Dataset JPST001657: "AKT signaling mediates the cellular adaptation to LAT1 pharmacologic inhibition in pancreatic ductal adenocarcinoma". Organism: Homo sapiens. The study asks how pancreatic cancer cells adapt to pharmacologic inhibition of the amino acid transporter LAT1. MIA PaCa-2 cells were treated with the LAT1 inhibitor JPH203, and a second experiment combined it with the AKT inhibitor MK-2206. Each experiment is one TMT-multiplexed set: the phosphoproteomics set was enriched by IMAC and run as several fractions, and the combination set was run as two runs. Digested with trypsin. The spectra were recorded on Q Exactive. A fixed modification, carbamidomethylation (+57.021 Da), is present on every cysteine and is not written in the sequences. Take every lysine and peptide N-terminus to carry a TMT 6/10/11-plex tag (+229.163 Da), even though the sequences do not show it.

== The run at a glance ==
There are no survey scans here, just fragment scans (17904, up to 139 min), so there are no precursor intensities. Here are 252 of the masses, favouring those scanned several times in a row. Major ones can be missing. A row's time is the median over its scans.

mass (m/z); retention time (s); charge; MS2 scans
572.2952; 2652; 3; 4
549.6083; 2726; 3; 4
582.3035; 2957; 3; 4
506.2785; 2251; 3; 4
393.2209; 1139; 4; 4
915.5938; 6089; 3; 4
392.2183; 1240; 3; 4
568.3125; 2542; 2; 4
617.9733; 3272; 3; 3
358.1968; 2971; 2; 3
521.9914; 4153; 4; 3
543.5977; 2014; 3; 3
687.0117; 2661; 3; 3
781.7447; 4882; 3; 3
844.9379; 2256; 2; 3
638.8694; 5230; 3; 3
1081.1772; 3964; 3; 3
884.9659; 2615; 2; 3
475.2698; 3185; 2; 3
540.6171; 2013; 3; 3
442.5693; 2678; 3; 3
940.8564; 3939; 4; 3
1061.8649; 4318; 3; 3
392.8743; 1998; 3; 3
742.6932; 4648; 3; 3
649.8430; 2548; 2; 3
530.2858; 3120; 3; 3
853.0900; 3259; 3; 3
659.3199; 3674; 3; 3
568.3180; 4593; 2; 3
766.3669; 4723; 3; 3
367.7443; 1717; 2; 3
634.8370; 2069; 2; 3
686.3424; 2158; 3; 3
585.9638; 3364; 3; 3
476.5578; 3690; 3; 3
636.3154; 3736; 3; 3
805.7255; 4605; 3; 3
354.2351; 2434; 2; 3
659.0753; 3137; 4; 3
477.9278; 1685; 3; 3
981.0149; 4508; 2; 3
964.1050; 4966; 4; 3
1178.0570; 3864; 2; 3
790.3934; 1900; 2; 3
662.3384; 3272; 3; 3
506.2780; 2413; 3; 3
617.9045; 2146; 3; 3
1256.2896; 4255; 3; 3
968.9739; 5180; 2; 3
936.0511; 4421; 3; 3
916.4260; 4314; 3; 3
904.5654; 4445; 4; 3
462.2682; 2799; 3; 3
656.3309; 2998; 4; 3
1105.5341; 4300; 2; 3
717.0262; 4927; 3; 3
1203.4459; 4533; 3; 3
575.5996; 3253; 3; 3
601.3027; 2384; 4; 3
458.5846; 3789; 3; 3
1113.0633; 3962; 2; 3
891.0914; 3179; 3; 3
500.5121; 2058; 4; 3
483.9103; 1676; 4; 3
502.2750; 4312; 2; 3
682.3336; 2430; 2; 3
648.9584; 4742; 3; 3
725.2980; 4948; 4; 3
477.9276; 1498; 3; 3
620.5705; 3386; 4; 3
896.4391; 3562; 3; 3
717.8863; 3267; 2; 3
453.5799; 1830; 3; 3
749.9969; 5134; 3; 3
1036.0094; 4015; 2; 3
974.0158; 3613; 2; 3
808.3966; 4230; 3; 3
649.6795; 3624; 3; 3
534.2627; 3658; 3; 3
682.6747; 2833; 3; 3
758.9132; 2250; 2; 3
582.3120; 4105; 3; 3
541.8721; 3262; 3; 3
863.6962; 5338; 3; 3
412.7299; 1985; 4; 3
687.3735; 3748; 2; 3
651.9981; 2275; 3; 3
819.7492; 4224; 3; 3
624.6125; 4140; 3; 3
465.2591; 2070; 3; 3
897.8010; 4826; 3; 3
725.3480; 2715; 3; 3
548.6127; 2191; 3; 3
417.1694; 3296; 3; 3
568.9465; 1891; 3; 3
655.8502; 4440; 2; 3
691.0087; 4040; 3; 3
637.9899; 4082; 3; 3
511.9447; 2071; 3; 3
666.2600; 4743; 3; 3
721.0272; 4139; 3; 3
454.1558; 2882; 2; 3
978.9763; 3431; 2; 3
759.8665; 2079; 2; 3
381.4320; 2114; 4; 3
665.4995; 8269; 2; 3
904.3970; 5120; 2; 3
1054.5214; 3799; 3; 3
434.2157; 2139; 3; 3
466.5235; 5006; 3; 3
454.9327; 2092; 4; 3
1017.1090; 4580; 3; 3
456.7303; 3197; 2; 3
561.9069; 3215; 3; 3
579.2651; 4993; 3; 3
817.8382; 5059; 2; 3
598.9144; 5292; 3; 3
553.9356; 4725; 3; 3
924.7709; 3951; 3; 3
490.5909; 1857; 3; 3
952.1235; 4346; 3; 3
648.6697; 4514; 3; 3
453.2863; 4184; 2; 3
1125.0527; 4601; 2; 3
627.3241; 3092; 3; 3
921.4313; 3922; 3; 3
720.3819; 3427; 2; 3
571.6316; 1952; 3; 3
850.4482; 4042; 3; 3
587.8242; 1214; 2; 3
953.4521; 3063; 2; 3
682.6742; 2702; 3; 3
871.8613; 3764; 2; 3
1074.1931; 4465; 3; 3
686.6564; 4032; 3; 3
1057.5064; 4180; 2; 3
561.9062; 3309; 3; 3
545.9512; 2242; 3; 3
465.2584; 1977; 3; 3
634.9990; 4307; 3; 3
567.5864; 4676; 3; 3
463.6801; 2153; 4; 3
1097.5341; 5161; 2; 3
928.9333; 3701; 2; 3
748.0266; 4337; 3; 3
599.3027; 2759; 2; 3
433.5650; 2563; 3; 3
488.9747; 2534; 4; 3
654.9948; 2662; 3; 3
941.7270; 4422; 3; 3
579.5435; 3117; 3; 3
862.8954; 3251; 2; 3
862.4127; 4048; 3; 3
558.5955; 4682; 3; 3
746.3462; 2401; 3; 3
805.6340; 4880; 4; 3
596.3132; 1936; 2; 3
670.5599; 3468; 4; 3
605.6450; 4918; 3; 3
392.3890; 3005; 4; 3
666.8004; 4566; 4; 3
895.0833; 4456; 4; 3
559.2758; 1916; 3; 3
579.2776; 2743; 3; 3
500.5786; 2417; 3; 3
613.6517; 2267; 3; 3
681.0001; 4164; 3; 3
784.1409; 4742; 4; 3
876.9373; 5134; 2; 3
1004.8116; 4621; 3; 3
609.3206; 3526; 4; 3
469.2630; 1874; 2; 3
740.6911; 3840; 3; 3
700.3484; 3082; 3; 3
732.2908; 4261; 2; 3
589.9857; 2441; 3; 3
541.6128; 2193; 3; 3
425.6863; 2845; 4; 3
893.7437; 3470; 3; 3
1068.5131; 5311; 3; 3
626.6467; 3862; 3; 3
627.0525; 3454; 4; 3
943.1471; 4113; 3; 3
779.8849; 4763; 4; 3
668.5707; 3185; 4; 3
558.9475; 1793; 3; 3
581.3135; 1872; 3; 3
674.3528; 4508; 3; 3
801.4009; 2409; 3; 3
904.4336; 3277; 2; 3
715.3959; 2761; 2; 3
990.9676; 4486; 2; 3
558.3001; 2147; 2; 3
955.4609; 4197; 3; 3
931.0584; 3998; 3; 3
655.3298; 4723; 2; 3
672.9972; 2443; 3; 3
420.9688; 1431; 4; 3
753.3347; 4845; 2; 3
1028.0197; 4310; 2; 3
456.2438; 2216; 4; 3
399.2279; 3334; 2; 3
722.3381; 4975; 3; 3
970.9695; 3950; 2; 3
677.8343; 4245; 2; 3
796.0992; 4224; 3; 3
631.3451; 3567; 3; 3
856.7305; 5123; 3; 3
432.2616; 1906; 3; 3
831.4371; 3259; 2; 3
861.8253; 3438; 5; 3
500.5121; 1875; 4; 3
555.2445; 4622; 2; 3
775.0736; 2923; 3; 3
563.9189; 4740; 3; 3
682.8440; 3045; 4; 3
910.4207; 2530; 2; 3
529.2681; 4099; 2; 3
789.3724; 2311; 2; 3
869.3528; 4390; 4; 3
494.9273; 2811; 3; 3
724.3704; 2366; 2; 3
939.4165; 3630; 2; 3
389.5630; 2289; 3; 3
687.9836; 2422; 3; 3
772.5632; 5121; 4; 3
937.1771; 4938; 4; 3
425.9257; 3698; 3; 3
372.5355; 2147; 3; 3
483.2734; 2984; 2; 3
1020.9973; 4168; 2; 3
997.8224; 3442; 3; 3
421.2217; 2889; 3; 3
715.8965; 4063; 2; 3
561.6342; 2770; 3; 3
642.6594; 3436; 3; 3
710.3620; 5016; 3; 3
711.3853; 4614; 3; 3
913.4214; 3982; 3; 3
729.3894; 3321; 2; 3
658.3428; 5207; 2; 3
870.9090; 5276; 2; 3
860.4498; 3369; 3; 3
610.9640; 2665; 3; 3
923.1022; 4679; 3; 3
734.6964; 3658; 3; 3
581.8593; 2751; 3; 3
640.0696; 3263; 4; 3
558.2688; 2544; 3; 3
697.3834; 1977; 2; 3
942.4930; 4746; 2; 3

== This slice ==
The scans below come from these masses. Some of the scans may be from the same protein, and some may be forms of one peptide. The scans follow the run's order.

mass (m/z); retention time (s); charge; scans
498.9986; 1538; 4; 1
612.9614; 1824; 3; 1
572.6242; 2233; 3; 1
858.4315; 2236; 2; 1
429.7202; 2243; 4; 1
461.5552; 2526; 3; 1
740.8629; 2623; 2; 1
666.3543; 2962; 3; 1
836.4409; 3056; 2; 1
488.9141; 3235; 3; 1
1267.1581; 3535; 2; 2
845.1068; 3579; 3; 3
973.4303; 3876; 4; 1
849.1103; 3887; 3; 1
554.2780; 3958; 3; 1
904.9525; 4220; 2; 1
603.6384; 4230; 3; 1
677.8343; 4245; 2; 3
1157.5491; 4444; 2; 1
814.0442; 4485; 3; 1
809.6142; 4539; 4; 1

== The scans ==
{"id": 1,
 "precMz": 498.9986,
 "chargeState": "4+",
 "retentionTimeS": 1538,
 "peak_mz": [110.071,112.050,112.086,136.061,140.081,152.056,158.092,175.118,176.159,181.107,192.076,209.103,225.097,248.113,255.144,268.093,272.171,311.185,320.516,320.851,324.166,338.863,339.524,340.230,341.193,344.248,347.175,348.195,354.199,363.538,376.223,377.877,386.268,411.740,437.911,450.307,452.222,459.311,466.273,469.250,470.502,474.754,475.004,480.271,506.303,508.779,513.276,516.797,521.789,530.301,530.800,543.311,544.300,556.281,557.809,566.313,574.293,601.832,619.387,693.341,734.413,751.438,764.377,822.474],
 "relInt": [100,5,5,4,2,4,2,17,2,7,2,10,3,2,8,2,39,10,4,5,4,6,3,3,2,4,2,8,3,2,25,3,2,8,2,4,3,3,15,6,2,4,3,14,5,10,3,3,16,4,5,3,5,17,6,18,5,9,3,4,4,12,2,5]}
Rank 1: RHLDAHTAAHSQS(ph)PR 98%
Assignments: 110.071 (imm H), 112.086 (imm R-17), 158.092 (y1-17), 175.118 (y1), 181.107 (AH-28 internal), 209.103 (AH internal), 225.097 (HS internal), 255.144 (y2-17), 272.171 (y2), 320.516 (b6^3+), 341.193 (y3-98), 347.175 (y6-98^2+), 354.199 (b7^3+), 376.223 (b4^2+), 377.877 (b8^3+), 386.268 (b1), 411.740 (b5^2+), 469.250 (y4-98), 480.271 (b6^2+), 506.303 (b2-17), 521.789 (b7-18^2+), 530.800 (b7^2+), 556.281 (y5-98), 566.313 (b8^2+), 601.832 (b9^2+), 619.387 (b3-17), 693.341 (y6-98), 734.413 (b4-17), 751.438 (b4), 764.377 (y7-98), 822.474 (b5)

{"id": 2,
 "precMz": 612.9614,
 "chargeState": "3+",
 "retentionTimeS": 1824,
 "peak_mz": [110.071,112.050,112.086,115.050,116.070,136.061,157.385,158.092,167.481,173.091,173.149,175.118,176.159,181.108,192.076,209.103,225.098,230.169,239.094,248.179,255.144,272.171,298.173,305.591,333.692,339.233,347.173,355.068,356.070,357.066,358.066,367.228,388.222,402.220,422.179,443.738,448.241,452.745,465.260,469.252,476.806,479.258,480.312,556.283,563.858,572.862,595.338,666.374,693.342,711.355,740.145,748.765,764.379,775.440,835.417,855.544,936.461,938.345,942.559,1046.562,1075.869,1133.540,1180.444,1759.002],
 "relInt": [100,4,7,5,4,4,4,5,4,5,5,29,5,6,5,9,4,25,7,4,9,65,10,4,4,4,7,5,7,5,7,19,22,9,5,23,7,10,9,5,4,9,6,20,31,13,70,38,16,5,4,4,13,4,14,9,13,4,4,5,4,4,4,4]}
Relative to scan 1, the neutral mass is about 156.10 Da lighter. Recurring here: scan 1's y1 and y2. Moved by the same mass, divided by the ion's charge: scan 1's b4 to 595.338 (b3 here), b4^2+ to 298.173 (b3^2+ here), b5 to 666.374 (b4 here), b5^2+ to 333.692 (b4^2+ here), b6^2+ to 402.220 (b5^2+ here).
Rank 1: HLDAHTAAHSQS(ph)PR 95%
Assignments: 110.071 (imm H), 112.086 (imm R-17), 158.092 (y1-17), 173.091 (TA internal), 175.118 (y1), 181.108 (AH-28 internal), 209.103 (AH internal), 225.098 (HS internal), 230.169 (cleaved tag), 255.144 (y2-17), 272.171 (y2), 298.173 (b3^2+), 333.692 (b4^2+), 339.233 (a1), 347.173 (y6-98^2+), 367.228 (b1), 402.220 (b5^2+), 443.738 (b6-18^2+), 452.745 (b6^2+), 469.252 (y4-98), 479.258 (b7-18^2+), 480.312 (b2), 556.283 (y5-98), 595.338 (b3), 666.374 (b4), 693.342 (y6-98), 764.379 (y7-98), 835.417 (y8-98), 936.461 (y9-98), 1046.562 (b8)

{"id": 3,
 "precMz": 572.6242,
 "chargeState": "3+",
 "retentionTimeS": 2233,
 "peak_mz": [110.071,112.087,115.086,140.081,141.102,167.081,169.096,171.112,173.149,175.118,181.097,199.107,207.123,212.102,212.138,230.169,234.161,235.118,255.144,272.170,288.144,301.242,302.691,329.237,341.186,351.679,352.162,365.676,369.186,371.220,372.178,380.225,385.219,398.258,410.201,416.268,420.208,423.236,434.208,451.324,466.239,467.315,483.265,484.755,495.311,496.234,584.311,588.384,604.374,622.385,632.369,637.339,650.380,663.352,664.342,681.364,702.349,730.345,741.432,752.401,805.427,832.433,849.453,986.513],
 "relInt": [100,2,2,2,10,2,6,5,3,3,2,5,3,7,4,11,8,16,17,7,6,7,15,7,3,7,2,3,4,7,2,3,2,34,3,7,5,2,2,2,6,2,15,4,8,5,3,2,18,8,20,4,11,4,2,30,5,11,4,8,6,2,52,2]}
Rank 1: VS(ph)PHHPAPTPNPR 99%
Assignments: 110.071 (imm H), 112.087 (imm R-17), 141.102 (PA-28 internal), 169.096 (PA internal), 171.112 (PT-28 internal), 175.118 (y1), 181.097 (PT-18 internal), 199.107 (PT internal), 207.123 (PH-28 internal), 212.102 (PN internal), 230.169 (cleaved tag), 235.118 (PH internal), 255.144 (y2-17), 272.170 (y2), 301.242 (a1), 329.237 (b1), 341.186 (y6^2+), 365.676 (b4^2+), 369.186 (y3-17), 372.178 (PHH internal), 385.219 (b5-98^2+), 398.258 (b2-98), 410.201 (PTPN internal), 434.208 (b5^2+), 466.239 (y4-17), 483.265 (y4), 484.755 (y9-18^2+), 495.311 (b3-98), 496.234 (b2), 584.311 (y5), 632.369 (b4-98), 663.352 (y6-18), 664.342 (y6-17), 681.364 (y6), 702.349 (a4), 730.345 (b4), 752.401 (y7), 832.433 (y8-17), 849.453 (y8), 986.513 (y9)

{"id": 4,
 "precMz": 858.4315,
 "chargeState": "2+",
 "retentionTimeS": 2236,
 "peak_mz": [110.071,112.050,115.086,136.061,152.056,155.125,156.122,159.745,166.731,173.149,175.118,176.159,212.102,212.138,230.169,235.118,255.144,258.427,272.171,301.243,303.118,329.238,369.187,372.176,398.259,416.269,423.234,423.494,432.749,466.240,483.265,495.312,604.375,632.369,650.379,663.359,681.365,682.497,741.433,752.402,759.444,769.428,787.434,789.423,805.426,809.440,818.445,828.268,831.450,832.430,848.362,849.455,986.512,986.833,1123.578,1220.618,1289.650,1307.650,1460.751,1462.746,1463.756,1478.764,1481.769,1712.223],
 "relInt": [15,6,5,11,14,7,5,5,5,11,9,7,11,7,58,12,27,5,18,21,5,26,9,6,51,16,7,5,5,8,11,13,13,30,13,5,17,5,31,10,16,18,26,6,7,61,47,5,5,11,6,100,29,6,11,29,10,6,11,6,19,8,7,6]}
The same neutral mass as scan 3, at another charge and at about the same time. Shared peaks include scan 3's b1, y1, y2, y4, y6, y7, y8 and y9.
Rank 1: VS(ph)PHHPAPTPNPR 99%
Assignments: 110.071 (imm H), 175.118 (y1), 212.102 (PN internal), 230.169 (cleaved tag), 235.118 (PH internal), 255.144 (y2-17), 272.171 (y2), 301.243 (a1), 329.238 (b1), 369.187 (y3-17), 372.176 (PHH internal), 398.259 (b2-98), 466.240 (y4-17), 483.265 (y4), 495.312 (b3-98), 632.369 (b4-98), 663.359 (y6-18), 681.365 (y6), 752.402 (y7), 769.428 (b5-98), 809.440 (precursor-98^2+), 831.450 (y8-18), 832.430 (y8-17), 849.455 (y8), 986.512 (y9), 1123.578 (y10), 1220.618 (y11), 1289.650 (y12-98)

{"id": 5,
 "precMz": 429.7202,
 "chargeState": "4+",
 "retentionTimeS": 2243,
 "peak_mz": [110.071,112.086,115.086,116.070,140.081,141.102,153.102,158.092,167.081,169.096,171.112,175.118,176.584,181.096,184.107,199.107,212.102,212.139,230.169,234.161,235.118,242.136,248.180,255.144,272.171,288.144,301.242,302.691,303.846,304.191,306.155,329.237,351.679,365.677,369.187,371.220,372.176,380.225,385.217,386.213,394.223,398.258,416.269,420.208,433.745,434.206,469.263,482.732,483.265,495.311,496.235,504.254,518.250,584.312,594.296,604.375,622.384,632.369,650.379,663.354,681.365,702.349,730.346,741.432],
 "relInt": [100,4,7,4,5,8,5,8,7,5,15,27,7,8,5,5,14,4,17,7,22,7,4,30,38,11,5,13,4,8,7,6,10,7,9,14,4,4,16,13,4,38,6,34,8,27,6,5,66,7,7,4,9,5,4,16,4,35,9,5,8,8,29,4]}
The same neutral mass as scan 3, in a different charge state and at about the same time. The peaks in common include that scan's b4, b4^2+, b5^2+, y1, y2, y4, y5 and y6.
Rank 1: VS(ph)PHHPAPTPNPR 99%
Assignments: 110.071 (imm H), 112.086 (imm R-17), 141.102 (PA-28 internal), 158.092 (y1-17), 169.096 (PA internal), 171.112 (PT-28 internal), 175.118 (y1), 181.096 (PT-18 internal), 184.107 (PN-28 internal), 199.107 (PT internal), 212.102 (PN internal), 230.169 (cleaved tag), 235.118 (PH internal), 242.136 (y4^2+), 255.144 (y2-17), 272.171 (y2), 301.242 (a1), 306.155 (HPA internal), 329.237 (b1), 365.677 (b4^2+), 369.187 (y3-17), 372.176 (PHH internal), 385.217 (b5-98^2+), 386.213 (y3), 398.258 (b2-98), 433.745 (b6-98^2+), 434.206 (b5^2+), 469.263 (b7-98^2+), 482.732 (b6^2+), 483.265 (y4), 495.311 (b3-98), 496.235 (b2), 518.250 (b7^2+), 584.312 (y5), 632.369 (b4-98), 663.354 (y6-18), 681.365 (y6), 702.349 (a4), 730.346 (b4)

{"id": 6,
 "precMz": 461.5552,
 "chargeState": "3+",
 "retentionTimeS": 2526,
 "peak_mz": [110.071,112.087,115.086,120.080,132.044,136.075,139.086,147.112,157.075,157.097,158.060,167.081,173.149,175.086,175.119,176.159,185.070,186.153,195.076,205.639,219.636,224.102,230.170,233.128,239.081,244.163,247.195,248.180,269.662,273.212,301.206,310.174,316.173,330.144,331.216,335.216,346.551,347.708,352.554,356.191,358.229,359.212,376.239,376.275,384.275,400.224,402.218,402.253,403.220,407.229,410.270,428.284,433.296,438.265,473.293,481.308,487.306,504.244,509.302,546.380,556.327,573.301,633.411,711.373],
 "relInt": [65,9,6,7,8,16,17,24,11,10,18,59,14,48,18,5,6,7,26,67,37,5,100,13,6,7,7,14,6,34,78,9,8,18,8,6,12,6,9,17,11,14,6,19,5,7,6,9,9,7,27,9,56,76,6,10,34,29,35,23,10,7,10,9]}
Rank 1: unidentified

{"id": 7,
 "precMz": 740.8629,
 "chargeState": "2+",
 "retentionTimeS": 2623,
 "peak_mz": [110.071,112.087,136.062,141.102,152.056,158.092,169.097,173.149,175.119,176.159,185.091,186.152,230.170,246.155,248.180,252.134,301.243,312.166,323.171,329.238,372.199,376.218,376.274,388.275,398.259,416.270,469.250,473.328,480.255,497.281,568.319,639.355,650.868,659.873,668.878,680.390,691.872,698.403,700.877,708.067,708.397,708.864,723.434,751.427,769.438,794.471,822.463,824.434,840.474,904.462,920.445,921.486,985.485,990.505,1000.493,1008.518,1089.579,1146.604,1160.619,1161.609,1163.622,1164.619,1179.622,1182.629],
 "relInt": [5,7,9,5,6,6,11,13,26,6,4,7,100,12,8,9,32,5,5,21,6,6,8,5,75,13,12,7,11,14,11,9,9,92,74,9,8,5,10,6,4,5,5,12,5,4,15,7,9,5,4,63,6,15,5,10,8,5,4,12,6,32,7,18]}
Rank 1: VS(ph)PGQAAPAM(ox)AR 99%
Assignments: 112.087 (imm R-17), 158.092 (y1-17), 175.119 (y1), 230.170 (cleaved tag), 246.155 (y2), 301.243 (a1), 329.238 (b1), 398.259 (b2-98), 497.281 (y5-64), 568.319 (y6-64), 639.355 (y7-64), 680.390 (b5-98), 691.872 (precursor-98^2+), 708.864 (precursor-64^2+), 751.427 (b6-98), 822.463 (b7-98), 824.434 (y9-64), 920.445 (b7), 921.486 (y10-64), 985.485 (y10)

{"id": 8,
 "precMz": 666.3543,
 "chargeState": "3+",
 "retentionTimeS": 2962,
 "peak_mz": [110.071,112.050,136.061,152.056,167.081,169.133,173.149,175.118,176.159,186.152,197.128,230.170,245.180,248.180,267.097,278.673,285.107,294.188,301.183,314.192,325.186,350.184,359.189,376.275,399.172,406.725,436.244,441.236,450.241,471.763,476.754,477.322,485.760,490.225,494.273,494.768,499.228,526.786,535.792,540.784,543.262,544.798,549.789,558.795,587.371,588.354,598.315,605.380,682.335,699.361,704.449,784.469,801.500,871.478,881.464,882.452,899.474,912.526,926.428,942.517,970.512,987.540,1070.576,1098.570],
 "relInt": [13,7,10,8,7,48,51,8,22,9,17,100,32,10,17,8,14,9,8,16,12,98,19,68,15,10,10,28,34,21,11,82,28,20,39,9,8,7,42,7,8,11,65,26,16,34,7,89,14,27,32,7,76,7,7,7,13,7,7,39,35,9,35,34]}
Rank 1: S(ph)REDLSAQPVQTK 99%
Assignments: 169.133 (PV-28 internal), 197.128 (PV internal), 230.170 (cleaved tag), 294.188 (y3-18^2+), 325.186 (QPV internal), 350.184 (b4-98^2+), 376.275 (y1), 399.172 (b4^2+), 406.725 (b5-98^2+), 450.241 (b6-98^2+), 477.322 (y2), 485.760 (b7-98^2+), 490.225 (b6-18^2+), 499.228 (b6^2+), 549.789 (b8-98^2+), 587.371 (y3-18), 588.354 (y3-17), 598.315 (b9-98^2+), 605.380 (y3), 699.361 (b4-98), 704.449 (y4), 784.469 (y5-17), 801.500 (y5), 899.474 (b6-98), 912.526 (y6-17), 970.512 (b7-98), 1098.570 (b8-98)

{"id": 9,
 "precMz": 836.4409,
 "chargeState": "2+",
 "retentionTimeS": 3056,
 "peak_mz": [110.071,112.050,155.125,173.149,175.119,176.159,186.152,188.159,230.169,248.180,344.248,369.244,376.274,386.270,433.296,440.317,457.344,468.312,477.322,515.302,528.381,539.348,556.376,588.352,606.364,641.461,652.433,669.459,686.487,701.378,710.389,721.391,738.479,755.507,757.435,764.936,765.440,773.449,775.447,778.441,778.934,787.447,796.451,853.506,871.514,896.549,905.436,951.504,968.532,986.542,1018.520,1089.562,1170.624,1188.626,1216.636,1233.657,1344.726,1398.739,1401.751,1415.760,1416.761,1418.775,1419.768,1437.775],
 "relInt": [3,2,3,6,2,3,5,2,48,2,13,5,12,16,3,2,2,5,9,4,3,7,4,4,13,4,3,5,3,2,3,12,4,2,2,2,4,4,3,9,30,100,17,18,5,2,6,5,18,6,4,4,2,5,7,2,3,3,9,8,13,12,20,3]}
Rank 1: RVALS(ph)DDETK 99%
Assignments: 230.169 (cleaved tag), 376.274 (y1), 386.270 (b1), 457.344 (a2), 468.312 (b2-17), 477.322 (y2), 528.381 (a3), 539.348 (b3-17), 556.376 (b3), 588.352 (y3-18), 606.364 (y3), 641.461 (a4), 652.433 (b4-17), 669.459 (b4), 721.391 (y4), 738.479 (b5-98), 787.447 (precursor-98^2+), 853.506 (b6-98), 905.436 (y6-98), 968.532 (b7-98), 1018.520 (y7-98), 1089.562 (y8-98), 1188.626 (y9-98)

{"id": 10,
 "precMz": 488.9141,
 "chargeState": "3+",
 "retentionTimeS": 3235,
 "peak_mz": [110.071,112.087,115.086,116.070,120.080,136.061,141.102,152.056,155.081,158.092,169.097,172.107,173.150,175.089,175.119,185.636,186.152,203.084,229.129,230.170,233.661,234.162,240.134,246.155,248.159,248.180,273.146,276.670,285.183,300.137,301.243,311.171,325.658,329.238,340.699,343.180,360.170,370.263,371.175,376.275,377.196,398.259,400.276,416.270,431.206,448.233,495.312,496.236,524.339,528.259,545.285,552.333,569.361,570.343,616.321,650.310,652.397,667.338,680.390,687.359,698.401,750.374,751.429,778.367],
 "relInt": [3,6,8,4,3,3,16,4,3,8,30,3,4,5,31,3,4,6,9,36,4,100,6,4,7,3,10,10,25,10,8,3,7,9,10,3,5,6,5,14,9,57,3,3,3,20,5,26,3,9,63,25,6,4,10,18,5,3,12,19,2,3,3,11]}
Against scan 7, the neutral mass is about 15.99 Da lighter. The peaks in common include that scan's b1, y1 and y2.
Rank 1: VS(ph)PGQAAPAMAR 99%
Assignments: 112.087 (imm R-17), 141.102 (AP-28 internal), 155.081 (PG internal), 158.092 (y1-17), 169.097 (AP internal), 175.089 (AM-28 internal), 175.119 (y1), 203.084 (AM internal), 229.129 (y2-17), 230.170 (cleaved tag), 240.134 (AAP internal), 246.155 (y2), 273.146 (y5^2+), 300.137 (PAM internal), 301.243 (a1), 311.171 (AAPA internal), 329.238 (b1), 360.170 (y3-17), 371.175 (APAM internal), 377.196 (y3), 398.259 (b2-98), 431.206 (y4-17), 448.233 (y4), 495.312 (b3-98), 496.236 (b2), 528.259 (y5-17), 545.285 (y5), 552.333 (b4-98), 616.321 (y6), 650.310 (b4), 680.390 (b5-98), 687.359 (y7), 750.374 (a5), 751.429 (b6-98), 778.367 (b5)

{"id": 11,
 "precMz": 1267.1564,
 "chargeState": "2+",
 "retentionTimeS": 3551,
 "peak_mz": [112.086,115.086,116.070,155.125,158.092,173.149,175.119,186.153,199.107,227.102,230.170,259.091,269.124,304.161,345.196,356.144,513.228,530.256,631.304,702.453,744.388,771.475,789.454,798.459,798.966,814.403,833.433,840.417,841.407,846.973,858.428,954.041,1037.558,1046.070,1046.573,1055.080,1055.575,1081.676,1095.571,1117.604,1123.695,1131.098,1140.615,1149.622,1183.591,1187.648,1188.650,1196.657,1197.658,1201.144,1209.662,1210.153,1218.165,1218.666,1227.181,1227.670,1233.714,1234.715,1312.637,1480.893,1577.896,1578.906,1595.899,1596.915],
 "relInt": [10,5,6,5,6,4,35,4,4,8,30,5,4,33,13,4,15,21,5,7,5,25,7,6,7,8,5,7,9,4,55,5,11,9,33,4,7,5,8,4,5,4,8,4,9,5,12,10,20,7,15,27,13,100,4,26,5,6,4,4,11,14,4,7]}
Rank 1: DKS(ph)PVREPIDNLTPEER 99%
Assignments: 112.086 (imm R-17), 158.092 (y1-17), 175.119 (y1), 230.170 (cleaved tag), 304.161 (y2), 345.196 (b1), 356.144 (PEE internal), 513.228 (y4-17), 530.256 (y4), 631.304 (y5), 702.453 (b2), 744.388 (y6), 771.475 (b3-98), 789.454 (b10-98^2+), 840.417 (y7-18), 841.407 (y7-17), 858.428 (y7), 1046.070 (y16-98^2+), 1123.695 (b6-98), 1183.591 (y10), 1218.165 (precursor-98^2+), 1312.637 (y11), 1577.896 (b10-98), 1578.906 (b10-98 13C)

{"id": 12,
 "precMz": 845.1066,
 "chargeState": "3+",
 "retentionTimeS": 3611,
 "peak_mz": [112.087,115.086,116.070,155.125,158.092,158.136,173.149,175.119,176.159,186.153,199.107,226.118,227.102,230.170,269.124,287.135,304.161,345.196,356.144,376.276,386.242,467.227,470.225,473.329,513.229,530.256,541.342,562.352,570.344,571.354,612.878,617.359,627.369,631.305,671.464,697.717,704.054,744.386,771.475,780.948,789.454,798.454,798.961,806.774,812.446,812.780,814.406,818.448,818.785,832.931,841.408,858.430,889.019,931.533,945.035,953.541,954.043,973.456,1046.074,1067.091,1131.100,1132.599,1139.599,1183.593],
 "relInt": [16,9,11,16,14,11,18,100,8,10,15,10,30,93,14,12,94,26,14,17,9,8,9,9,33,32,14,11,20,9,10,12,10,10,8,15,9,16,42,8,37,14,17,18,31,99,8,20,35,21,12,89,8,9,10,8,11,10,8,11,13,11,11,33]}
The same neutral mass as scan 11, in a different charge state. Recurring here: scan 11's b1, y1, y2, y4, y5, y6, y7 and y10.
Rank 1: DKS(ph)PVREPIDNLTPEER 99%
Assignments: 112.087 (imm R-17), 158.092 (y1-17), 175.119 (y1), 199.107 (TP internal), 227.102 (EP internal), 230.170 (cleaved tag), 287.135 (y2-17), 304.161 (y2), 345.196 (b1), 356.144 (PEE internal), 386.242 (b3-98^2+), 513.229 (y4-17), 530.256 (y4), 562.352 (b6-98^2+), 631.305 (y5), 744.386 (y6), 771.475 (b3-98), 789.454 (b10-98^2+), 812.446 (precursor-98^3+), 832.931 (y14^2+), 841.408 (y7-17), 858.430 (y7), 953.541 (b13-98^2+), 954.043 (b13-98^2+ 13C), 973.456 (y8), 1046.074 (y16-98^2+), 1131.100 (b16-98^2+), 1183.593 (y10)

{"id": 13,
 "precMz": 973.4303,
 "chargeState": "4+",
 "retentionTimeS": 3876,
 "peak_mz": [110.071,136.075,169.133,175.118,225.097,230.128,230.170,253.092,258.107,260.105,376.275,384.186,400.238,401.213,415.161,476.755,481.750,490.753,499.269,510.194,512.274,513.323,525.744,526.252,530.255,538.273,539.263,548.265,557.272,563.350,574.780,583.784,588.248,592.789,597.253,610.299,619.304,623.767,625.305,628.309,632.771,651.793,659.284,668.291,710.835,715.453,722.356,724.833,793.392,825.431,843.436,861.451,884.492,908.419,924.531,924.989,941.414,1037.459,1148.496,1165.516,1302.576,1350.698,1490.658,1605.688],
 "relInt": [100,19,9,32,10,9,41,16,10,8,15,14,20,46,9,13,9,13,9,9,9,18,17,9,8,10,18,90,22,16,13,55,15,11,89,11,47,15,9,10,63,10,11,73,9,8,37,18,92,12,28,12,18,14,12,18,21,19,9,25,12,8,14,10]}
Rank 1: T(ph)SLSQDHDAALMQGYTASVDSTHQEDAPSHPER 65%; TS(ph)LSQDHDAALMQGYTASVDSTHQEDAPSHPER 30%
The fragments leave the site open.
Assignments (first sequence): 110.071 (imm H), 136.075 (imm Y), 175.118 (y1), 225.097 (SH internal), 230.170 (cleaved tag), 253.092 (DH internal), 258.107 (QE internal), 260.105 (MQ internal), 384.186 (y3-17), 400.238 (b2-98), 401.213 (y3), 490.753 (b7-98^2+), 510.194 (HQED internal), 513.323 (b3-98), 538.273 (y4), 548.265 (b8-98^2+), 583.784 (b9-98^2+), 588.248 (b8-18^2+), 597.253 (b8^2+), 619.304 (b10-98^2+), 623.767 (b9-18^2+), 625.305 (y5), 632.771 (b9^2+), 651.793 (y11^2+), 659.284 (b10-18^2+), 668.291 (b10^2+), 722.356 (y6), 724.833 (b11^2+), 793.392 (y7), 843.436 (b6-98), 908.419 (y8), 941.414 (b6), 1037.459 (y9), 1148.496 (y10-17), 1165.516 (y10), 1302.576 (y11), 1490.658 (y13), 1605.688 (y14)

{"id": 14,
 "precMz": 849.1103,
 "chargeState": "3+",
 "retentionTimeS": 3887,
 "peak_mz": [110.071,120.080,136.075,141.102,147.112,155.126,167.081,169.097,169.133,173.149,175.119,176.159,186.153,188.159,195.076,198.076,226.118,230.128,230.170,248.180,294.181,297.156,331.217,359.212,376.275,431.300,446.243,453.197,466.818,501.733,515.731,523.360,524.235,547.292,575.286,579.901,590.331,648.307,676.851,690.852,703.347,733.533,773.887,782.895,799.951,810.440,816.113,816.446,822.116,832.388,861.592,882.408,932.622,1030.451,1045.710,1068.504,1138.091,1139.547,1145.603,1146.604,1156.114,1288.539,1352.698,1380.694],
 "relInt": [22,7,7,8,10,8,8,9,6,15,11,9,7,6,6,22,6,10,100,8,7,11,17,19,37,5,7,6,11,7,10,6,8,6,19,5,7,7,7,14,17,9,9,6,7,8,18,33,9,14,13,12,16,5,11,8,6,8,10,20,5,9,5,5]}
Rank 1: ESEQES(ph)EEEILAQKK picked at isotope +1 99%
Assignments: 230.170 (cleaved tag), 331.217 (a1), 359.212 (b1), 376.275 (y1), 431.300 (y3^2+), 446.243 (b2), 466.818 (y4^2+), 523.360 (y5^2+), 547.292 (a3), 575.286 (b3), 579.901 (y6^2+), 703.347 (b4), 733.533 (y2), 816.113 (precursor-98^3+), 816.446 (precursor-98^3+ 13C), 832.388 (b5), 861.592 (y3), 932.622 (y4), 1030.451 (b7-98), 1045.710 (y5), 1288.539 (b9-98)

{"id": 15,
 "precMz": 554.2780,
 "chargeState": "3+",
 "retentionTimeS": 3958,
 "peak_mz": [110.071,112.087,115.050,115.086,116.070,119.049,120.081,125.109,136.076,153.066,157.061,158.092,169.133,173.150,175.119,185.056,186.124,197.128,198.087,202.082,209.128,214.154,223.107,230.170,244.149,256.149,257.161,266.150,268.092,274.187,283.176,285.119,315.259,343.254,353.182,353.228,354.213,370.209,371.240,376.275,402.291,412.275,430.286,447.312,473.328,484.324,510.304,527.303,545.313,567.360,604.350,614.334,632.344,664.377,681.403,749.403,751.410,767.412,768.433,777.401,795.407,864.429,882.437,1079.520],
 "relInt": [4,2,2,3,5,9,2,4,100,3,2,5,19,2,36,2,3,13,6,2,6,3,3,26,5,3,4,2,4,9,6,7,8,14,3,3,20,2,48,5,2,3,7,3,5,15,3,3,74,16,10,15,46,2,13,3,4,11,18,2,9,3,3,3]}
Rank 1: LSDSYSNT(ph)LPVR 99%
Assignments: 112.087 (imm R-17), 136.076 (imm Y), 158.092 (y1-17), 169.133 (PV-28 internal), 175.119 (y1), 186.124 (y3^2+), 197.128 (PV internal), 202.082 (SN internal), 230.170 (cleaved tag), 257.161 (y2-17), 274.187 (y2), 315.259 (a1), 343.254 (b1), 353.228 (y3-18), 354.213 (y3-17), 371.240 (y3), 402.291 (a2), 412.275 (b2-18), 430.286 (b2), 484.324 (y4), 527.303 (b3-18), 545.313 (b3), 567.360 (y5-98), 604.350 (a4), 614.334 (b4-18), 632.344 (b4), 681.403 (y6-98), 767.412 (a5), 768.433 (y7-98), 777.401 (b5-18), 795.407 (b5), 864.429 (b6-18), 882.437 (b6), 1079.520 (b8-98)

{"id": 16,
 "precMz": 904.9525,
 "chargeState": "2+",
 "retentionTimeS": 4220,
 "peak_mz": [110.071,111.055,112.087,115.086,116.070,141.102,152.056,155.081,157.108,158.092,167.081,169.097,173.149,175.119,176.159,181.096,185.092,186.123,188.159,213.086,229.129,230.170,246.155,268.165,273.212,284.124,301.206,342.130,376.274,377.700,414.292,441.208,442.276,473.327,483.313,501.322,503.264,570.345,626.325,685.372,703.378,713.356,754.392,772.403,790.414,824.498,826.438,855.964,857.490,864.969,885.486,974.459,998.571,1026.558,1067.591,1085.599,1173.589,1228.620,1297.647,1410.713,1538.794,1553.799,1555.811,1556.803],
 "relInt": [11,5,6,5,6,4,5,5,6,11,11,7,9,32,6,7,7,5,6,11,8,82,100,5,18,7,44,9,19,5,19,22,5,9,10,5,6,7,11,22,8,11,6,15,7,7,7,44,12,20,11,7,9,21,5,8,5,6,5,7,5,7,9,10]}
Rank 1: ALSS(ph)DSILSPAPDAR 55%; ALS(ph)SDSILSPAPDAR 35%; ALSSDS(ph)ILSPAPDAR 5%
The fragments leave the site open.
Assignments (first sequence): 112.087 (imm R-17), 141.102 (PA-28 internal), 157.108 (y1-18), 158.092 (y1-17), 167.081 (SP-18 internal), 169.097 (PA internal), 175.119 (y1), 185.092 (SP internal), 213.086 (PD internal), 229.129 (y2-17), 230.170 (cleaved tag), 246.155 (y2), 273.212 (a1), 284.124 (APD internal), 301.206 (b1), 414.292 (b2), 441.208 (y4-17), 473.327 (a3), 483.313 (b3-18), 501.322 (b3), 570.345 (b4-98), 626.325 (y6), 685.372 (b5-98), 713.356 (y7), 772.403 (b6-98), 826.438 (y8), 855.964 (precursor-98^2+), 885.486 (b7-98), 998.571 (b8-98), 1026.558 (y10), 1085.599 (b9-98), 1297.647 (y13-98), 1410.713 (y14-98)

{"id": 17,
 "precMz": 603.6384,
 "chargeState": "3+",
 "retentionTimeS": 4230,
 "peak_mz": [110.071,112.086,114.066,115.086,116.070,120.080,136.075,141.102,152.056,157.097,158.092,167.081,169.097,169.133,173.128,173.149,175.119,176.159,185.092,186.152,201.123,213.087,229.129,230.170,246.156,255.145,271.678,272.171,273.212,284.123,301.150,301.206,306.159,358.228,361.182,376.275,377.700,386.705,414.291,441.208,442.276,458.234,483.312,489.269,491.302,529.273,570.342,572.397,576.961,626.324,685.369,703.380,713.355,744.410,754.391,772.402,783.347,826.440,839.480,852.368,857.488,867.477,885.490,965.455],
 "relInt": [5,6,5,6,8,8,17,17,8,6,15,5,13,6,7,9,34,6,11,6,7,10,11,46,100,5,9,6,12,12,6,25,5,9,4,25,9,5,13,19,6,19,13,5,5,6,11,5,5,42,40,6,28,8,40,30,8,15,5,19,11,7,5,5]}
Rank 1: ALS(ph)SDSILSPAPDAR 80%; ALSS(ph)DSILSPAPDAR 20%
The fragments leave the site open.
Assignments (first sequence): 112.086 (imm R-17), 141.102 (PA-28 internal), 157.097 (SP-28 internal), 158.092 (y1-17), 167.081 (SP-18 internal), 169.097 (PA internal), 173.128 (SI-28 internal), 175.119 (y1), 185.092 (SP internal), 201.123 (SI internal), 213.087 (PD internal), 229.129 (y2-17), 230.170 (cleaved tag), 246.156 (y2), 273.212 (a1), 284.123 (APD internal), 301.206 (b1), 361.182 (y3), 414.291 (b2), 441.208 (y4-17), 458.234 (y4), 483.312 (b3-98), 529.273 (y5), 570.342 (b4-98), 626.324 (y6), 685.369 (b5-98), 713.355 (y7), 772.402 (b6-98), 783.347 (b5), 826.440 (y8), 852.368 (b6-18), 885.490 (b7-98), 965.455 (b7-18)

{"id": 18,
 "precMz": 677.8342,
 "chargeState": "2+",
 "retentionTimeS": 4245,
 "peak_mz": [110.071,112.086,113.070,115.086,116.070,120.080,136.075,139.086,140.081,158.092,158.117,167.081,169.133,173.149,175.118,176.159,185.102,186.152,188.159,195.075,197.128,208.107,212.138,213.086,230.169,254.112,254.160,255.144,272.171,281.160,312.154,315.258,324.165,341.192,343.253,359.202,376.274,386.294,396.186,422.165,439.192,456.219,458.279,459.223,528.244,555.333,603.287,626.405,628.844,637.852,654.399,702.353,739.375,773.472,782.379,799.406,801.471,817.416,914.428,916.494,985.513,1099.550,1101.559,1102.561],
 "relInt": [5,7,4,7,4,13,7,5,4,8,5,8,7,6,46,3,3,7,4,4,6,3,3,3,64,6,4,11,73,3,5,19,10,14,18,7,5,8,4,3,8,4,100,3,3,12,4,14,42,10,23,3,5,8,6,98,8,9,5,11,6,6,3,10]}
Rank 1: LDPVFDS(ph)PR 99%
Assignments: 112.086 (imm R-17), 120.080 (imm F), 158.092 (y1-17), 169.133 (PV-28 internal), 175.118 (y1), 197.128 (PV internal), 213.086 (DP internal), 230.169 (cleaved tag), 254.160 (y2-18), 255.144 (y2-17), 272.171 (y2), 312.154 (DPV internal), 315.258 (a1), 341.192 (y3-98), 343.253 (b1), 456.219 (y4-98), 458.279 (b2), 459.223 (DPVF internal), 555.333 (b3), 603.287 (y5-98), 626.405 (a4), 628.844 (precursor-98^2+), 654.399 (b4), 702.353 (y6-98), 773.472 (a5), 799.406 (y7-98), 801.471 (b5), 914.428 (y8-98), 916.494 (b6), 985.513 (b7-98)

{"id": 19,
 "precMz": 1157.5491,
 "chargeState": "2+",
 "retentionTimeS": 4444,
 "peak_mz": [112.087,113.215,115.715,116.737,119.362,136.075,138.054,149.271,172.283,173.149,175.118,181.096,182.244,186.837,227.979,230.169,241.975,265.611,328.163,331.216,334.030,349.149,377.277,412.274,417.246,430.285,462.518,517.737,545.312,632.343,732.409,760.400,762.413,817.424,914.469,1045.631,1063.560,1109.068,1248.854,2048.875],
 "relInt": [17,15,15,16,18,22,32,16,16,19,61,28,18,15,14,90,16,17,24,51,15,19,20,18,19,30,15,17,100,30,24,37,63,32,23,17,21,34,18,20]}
Rank 1: TVDSQGPTPVCT(ph)PTFLER 55%; TVDSQGPT(ph)PVCTPTFLER 40%
The fragments leave the site open.
Assignments (first sequence): 112.087 (imm R-17), 175.118 (y1), 230.169 (cleaved tag), 331.216 (b1), 412.274 (b2-18), 417.246 (y3), 430.285 (b2), 545.312 (b3), 632.343 (b4), 732.409 (a5), 760.400 (b5), 762.413 (y6), 817.424 (b6), 914.469 (b7)

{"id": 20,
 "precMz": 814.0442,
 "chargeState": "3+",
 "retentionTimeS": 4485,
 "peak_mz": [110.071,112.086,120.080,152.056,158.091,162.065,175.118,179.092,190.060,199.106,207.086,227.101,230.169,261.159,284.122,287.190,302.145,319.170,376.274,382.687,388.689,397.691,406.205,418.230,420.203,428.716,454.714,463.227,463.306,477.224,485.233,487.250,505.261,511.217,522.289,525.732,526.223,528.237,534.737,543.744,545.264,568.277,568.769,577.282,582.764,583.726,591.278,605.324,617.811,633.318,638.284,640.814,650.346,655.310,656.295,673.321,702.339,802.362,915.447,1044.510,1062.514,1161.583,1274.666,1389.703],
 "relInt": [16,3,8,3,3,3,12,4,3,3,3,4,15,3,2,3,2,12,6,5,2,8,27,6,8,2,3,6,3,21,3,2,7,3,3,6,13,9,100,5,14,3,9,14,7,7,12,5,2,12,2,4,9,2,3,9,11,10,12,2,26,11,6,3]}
Rank 1: GMSQS(ph)HNDLVFLEQPEGSR 99%
Assignments: 110.071 (imm H), 112.086 (imm R-17), 120.080 (imm F), 158.091 (y1-17), 175.118 (y1), 199.106 (PE-28 internal), 227.101 (PE internal), 230.169 (cleaved tag), 261.159 (FL internal), 284.122 (PEG internal), 287.190 (b1), 302.145 (y3-17), 319.170 (y3), 418.230 (b2), 420.203 (b6-98^2+), 477.224 (b7-98^2+), 487.250 (b3-18), 505.261 (b3), 528.237 (y5-17), 534.737 (b8-98^2+), 545.264 (y5), 583.726 (b8^2+), 591.278 (b9-98^2+), 605.324 (a4), 633.318 (b4), 640.814 (b10-98^2+), 655.310 (y6-18), 656.295 (y6-17), 673.321 (y6), 702.339 (b5-98), 802.362 (y7), 915.447 (y8), 1044.510 (y9-18), 1062.514 (y9), 1161.583 (y10), 1274.666 (y11), 1389.703 (y12)

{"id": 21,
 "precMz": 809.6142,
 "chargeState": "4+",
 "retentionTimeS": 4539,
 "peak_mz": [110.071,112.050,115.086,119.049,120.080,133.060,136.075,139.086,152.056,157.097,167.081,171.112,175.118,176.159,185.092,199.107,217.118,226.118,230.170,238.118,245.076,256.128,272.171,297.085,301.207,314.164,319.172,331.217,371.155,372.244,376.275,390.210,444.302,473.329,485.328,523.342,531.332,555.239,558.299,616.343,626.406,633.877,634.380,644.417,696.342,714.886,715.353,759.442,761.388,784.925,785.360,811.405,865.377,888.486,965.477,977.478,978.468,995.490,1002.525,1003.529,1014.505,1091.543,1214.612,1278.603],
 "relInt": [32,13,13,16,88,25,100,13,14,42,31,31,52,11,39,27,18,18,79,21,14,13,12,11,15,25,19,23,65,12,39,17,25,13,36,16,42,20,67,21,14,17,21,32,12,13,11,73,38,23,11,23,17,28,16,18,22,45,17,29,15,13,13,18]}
Rank 1: TISIDENM(ox)EPSPTGDFYPSPSS(ph)PAAGSR 85%; TISIDENM(ox)EPSPTGDFYPSPS(ph)SPAAGSR 5%; TISIDENM(ox)EPSPTGDFYPS(ph)PSSPAAGSR 5%
The fragments leave the site open.
Assignments (first sequence): 120.080 (imm F), 136.075 (imm Y), 157.097 (PS-28 internal), 167.081 (PS-18 internal), 171.112 (PT-28 internal), 175.118 (y1), 185.092 (PS internal), 199.107 (PT internal), 230.170 (cleaved tag), 238.118 (PTG-18 internal), 245.076 (DE internal), 256.128 (PTG internal), 314.164 (y7-98^2+), 319.172 (y3), 331.217 (b1), 371.155 (PTGD internal), 390.210 (y4), 444.302 (b2), 531.332 (b3), 555.239 (PSPTGD internal), 558.299 (y6), 626.406 (b4-18), 644.417 (b4), 759.442 (b5), 811.405 (y9-98), 888.486 (b6), 995.490 (y11-98), 1002.525 (b7), 1214.612 (b9-64), 1278.603 (b9)

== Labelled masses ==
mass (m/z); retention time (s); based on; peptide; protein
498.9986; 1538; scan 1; RHLDAHTAAHSQS(ph)PR; SUN1
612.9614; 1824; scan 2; HLDAHTAAHSQS(ph)PR; SUN1
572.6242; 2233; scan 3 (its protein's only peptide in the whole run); VS(ph)PHHPAPTPNPR; RUNX1 (rests on one peptide)
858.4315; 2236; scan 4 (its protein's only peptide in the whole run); VS(ph)PHHPAPTPNPR; RUNX1 (rests on one peptide)
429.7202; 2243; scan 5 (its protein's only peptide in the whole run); VS(ph)PHHPAPTPNPR; RUNX1 (rests on one peptide)
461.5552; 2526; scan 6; unassigned; -
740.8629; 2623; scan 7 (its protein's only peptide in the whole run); VS(ph)PGQAAPAM(ox)AR; TONSL (rests on one peptide)
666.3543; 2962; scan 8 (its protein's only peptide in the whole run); S(ph)REDLSAQPVQTK; TJP1 (rests on one peptide)
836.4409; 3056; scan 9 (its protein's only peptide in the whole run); RVALS(ph)DDETK; POLD3 (rests on one peptide)
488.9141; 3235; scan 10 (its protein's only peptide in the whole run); VS(ph)PGQAAPAMAR; TONSL (rests on one peptide)
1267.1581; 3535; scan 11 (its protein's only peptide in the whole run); DKS(ph)PVREPIDNLTPEER; RBM39 (rests on one peptide)
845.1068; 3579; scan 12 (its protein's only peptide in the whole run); DKS(ph)PVREPIDNLTPEER; RBM39 (rests on one peptide)
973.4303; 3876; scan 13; T(ph)SLSQDHDAALMQGYTASVDSTHQEDAPSHPER (site uncertain); C2CD2
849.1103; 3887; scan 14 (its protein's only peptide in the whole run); ESEQES(ph)EEEILAQKK picked at isotope +1; HIRIP3 (rests on one peptide)
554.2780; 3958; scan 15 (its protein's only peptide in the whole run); LSDSYSNT(ph)LPVR; BAIAP2 (rests on one peptide)
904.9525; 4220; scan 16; ALSS(ph)DSILSPAPDAR (site uncertain); MISP
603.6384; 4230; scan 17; ALS(ph)SDSILSPAPDAR (site uncertain); MISP
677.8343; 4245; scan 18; LDPVFDS(ph)PR; SUN1 (or a close relative)
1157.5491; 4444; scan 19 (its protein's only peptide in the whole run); TVDSQGPTPVCT(ph)PTFLER (site uncertain); NIFK (rests on one peptide)
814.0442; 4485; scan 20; GMSQS(ph)HNDLVFLEQPEGSR; C2CD2
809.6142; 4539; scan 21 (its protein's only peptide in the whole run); TISIDENM(ox)EPSPTGDFYPSPSS(ph)PAAGSR (site uncertain); NFIB (rests on one peptide)

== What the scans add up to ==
- Scans 1, 2 and 18: 3 peptides of Isoform 8 of SUN domain-containing protein 1 (SUN1, O94901-9). These scans cover residues 42-50 and 321-335 of its 916 residues. 1 of the peptides could also come from a close relative.
- Scans 13 and 20: 2 peptides of C2 domain-containing protein 2 (C2CD2, Q9Y426). These scans cover residues 521-553 and 645-663 of its 696 residues.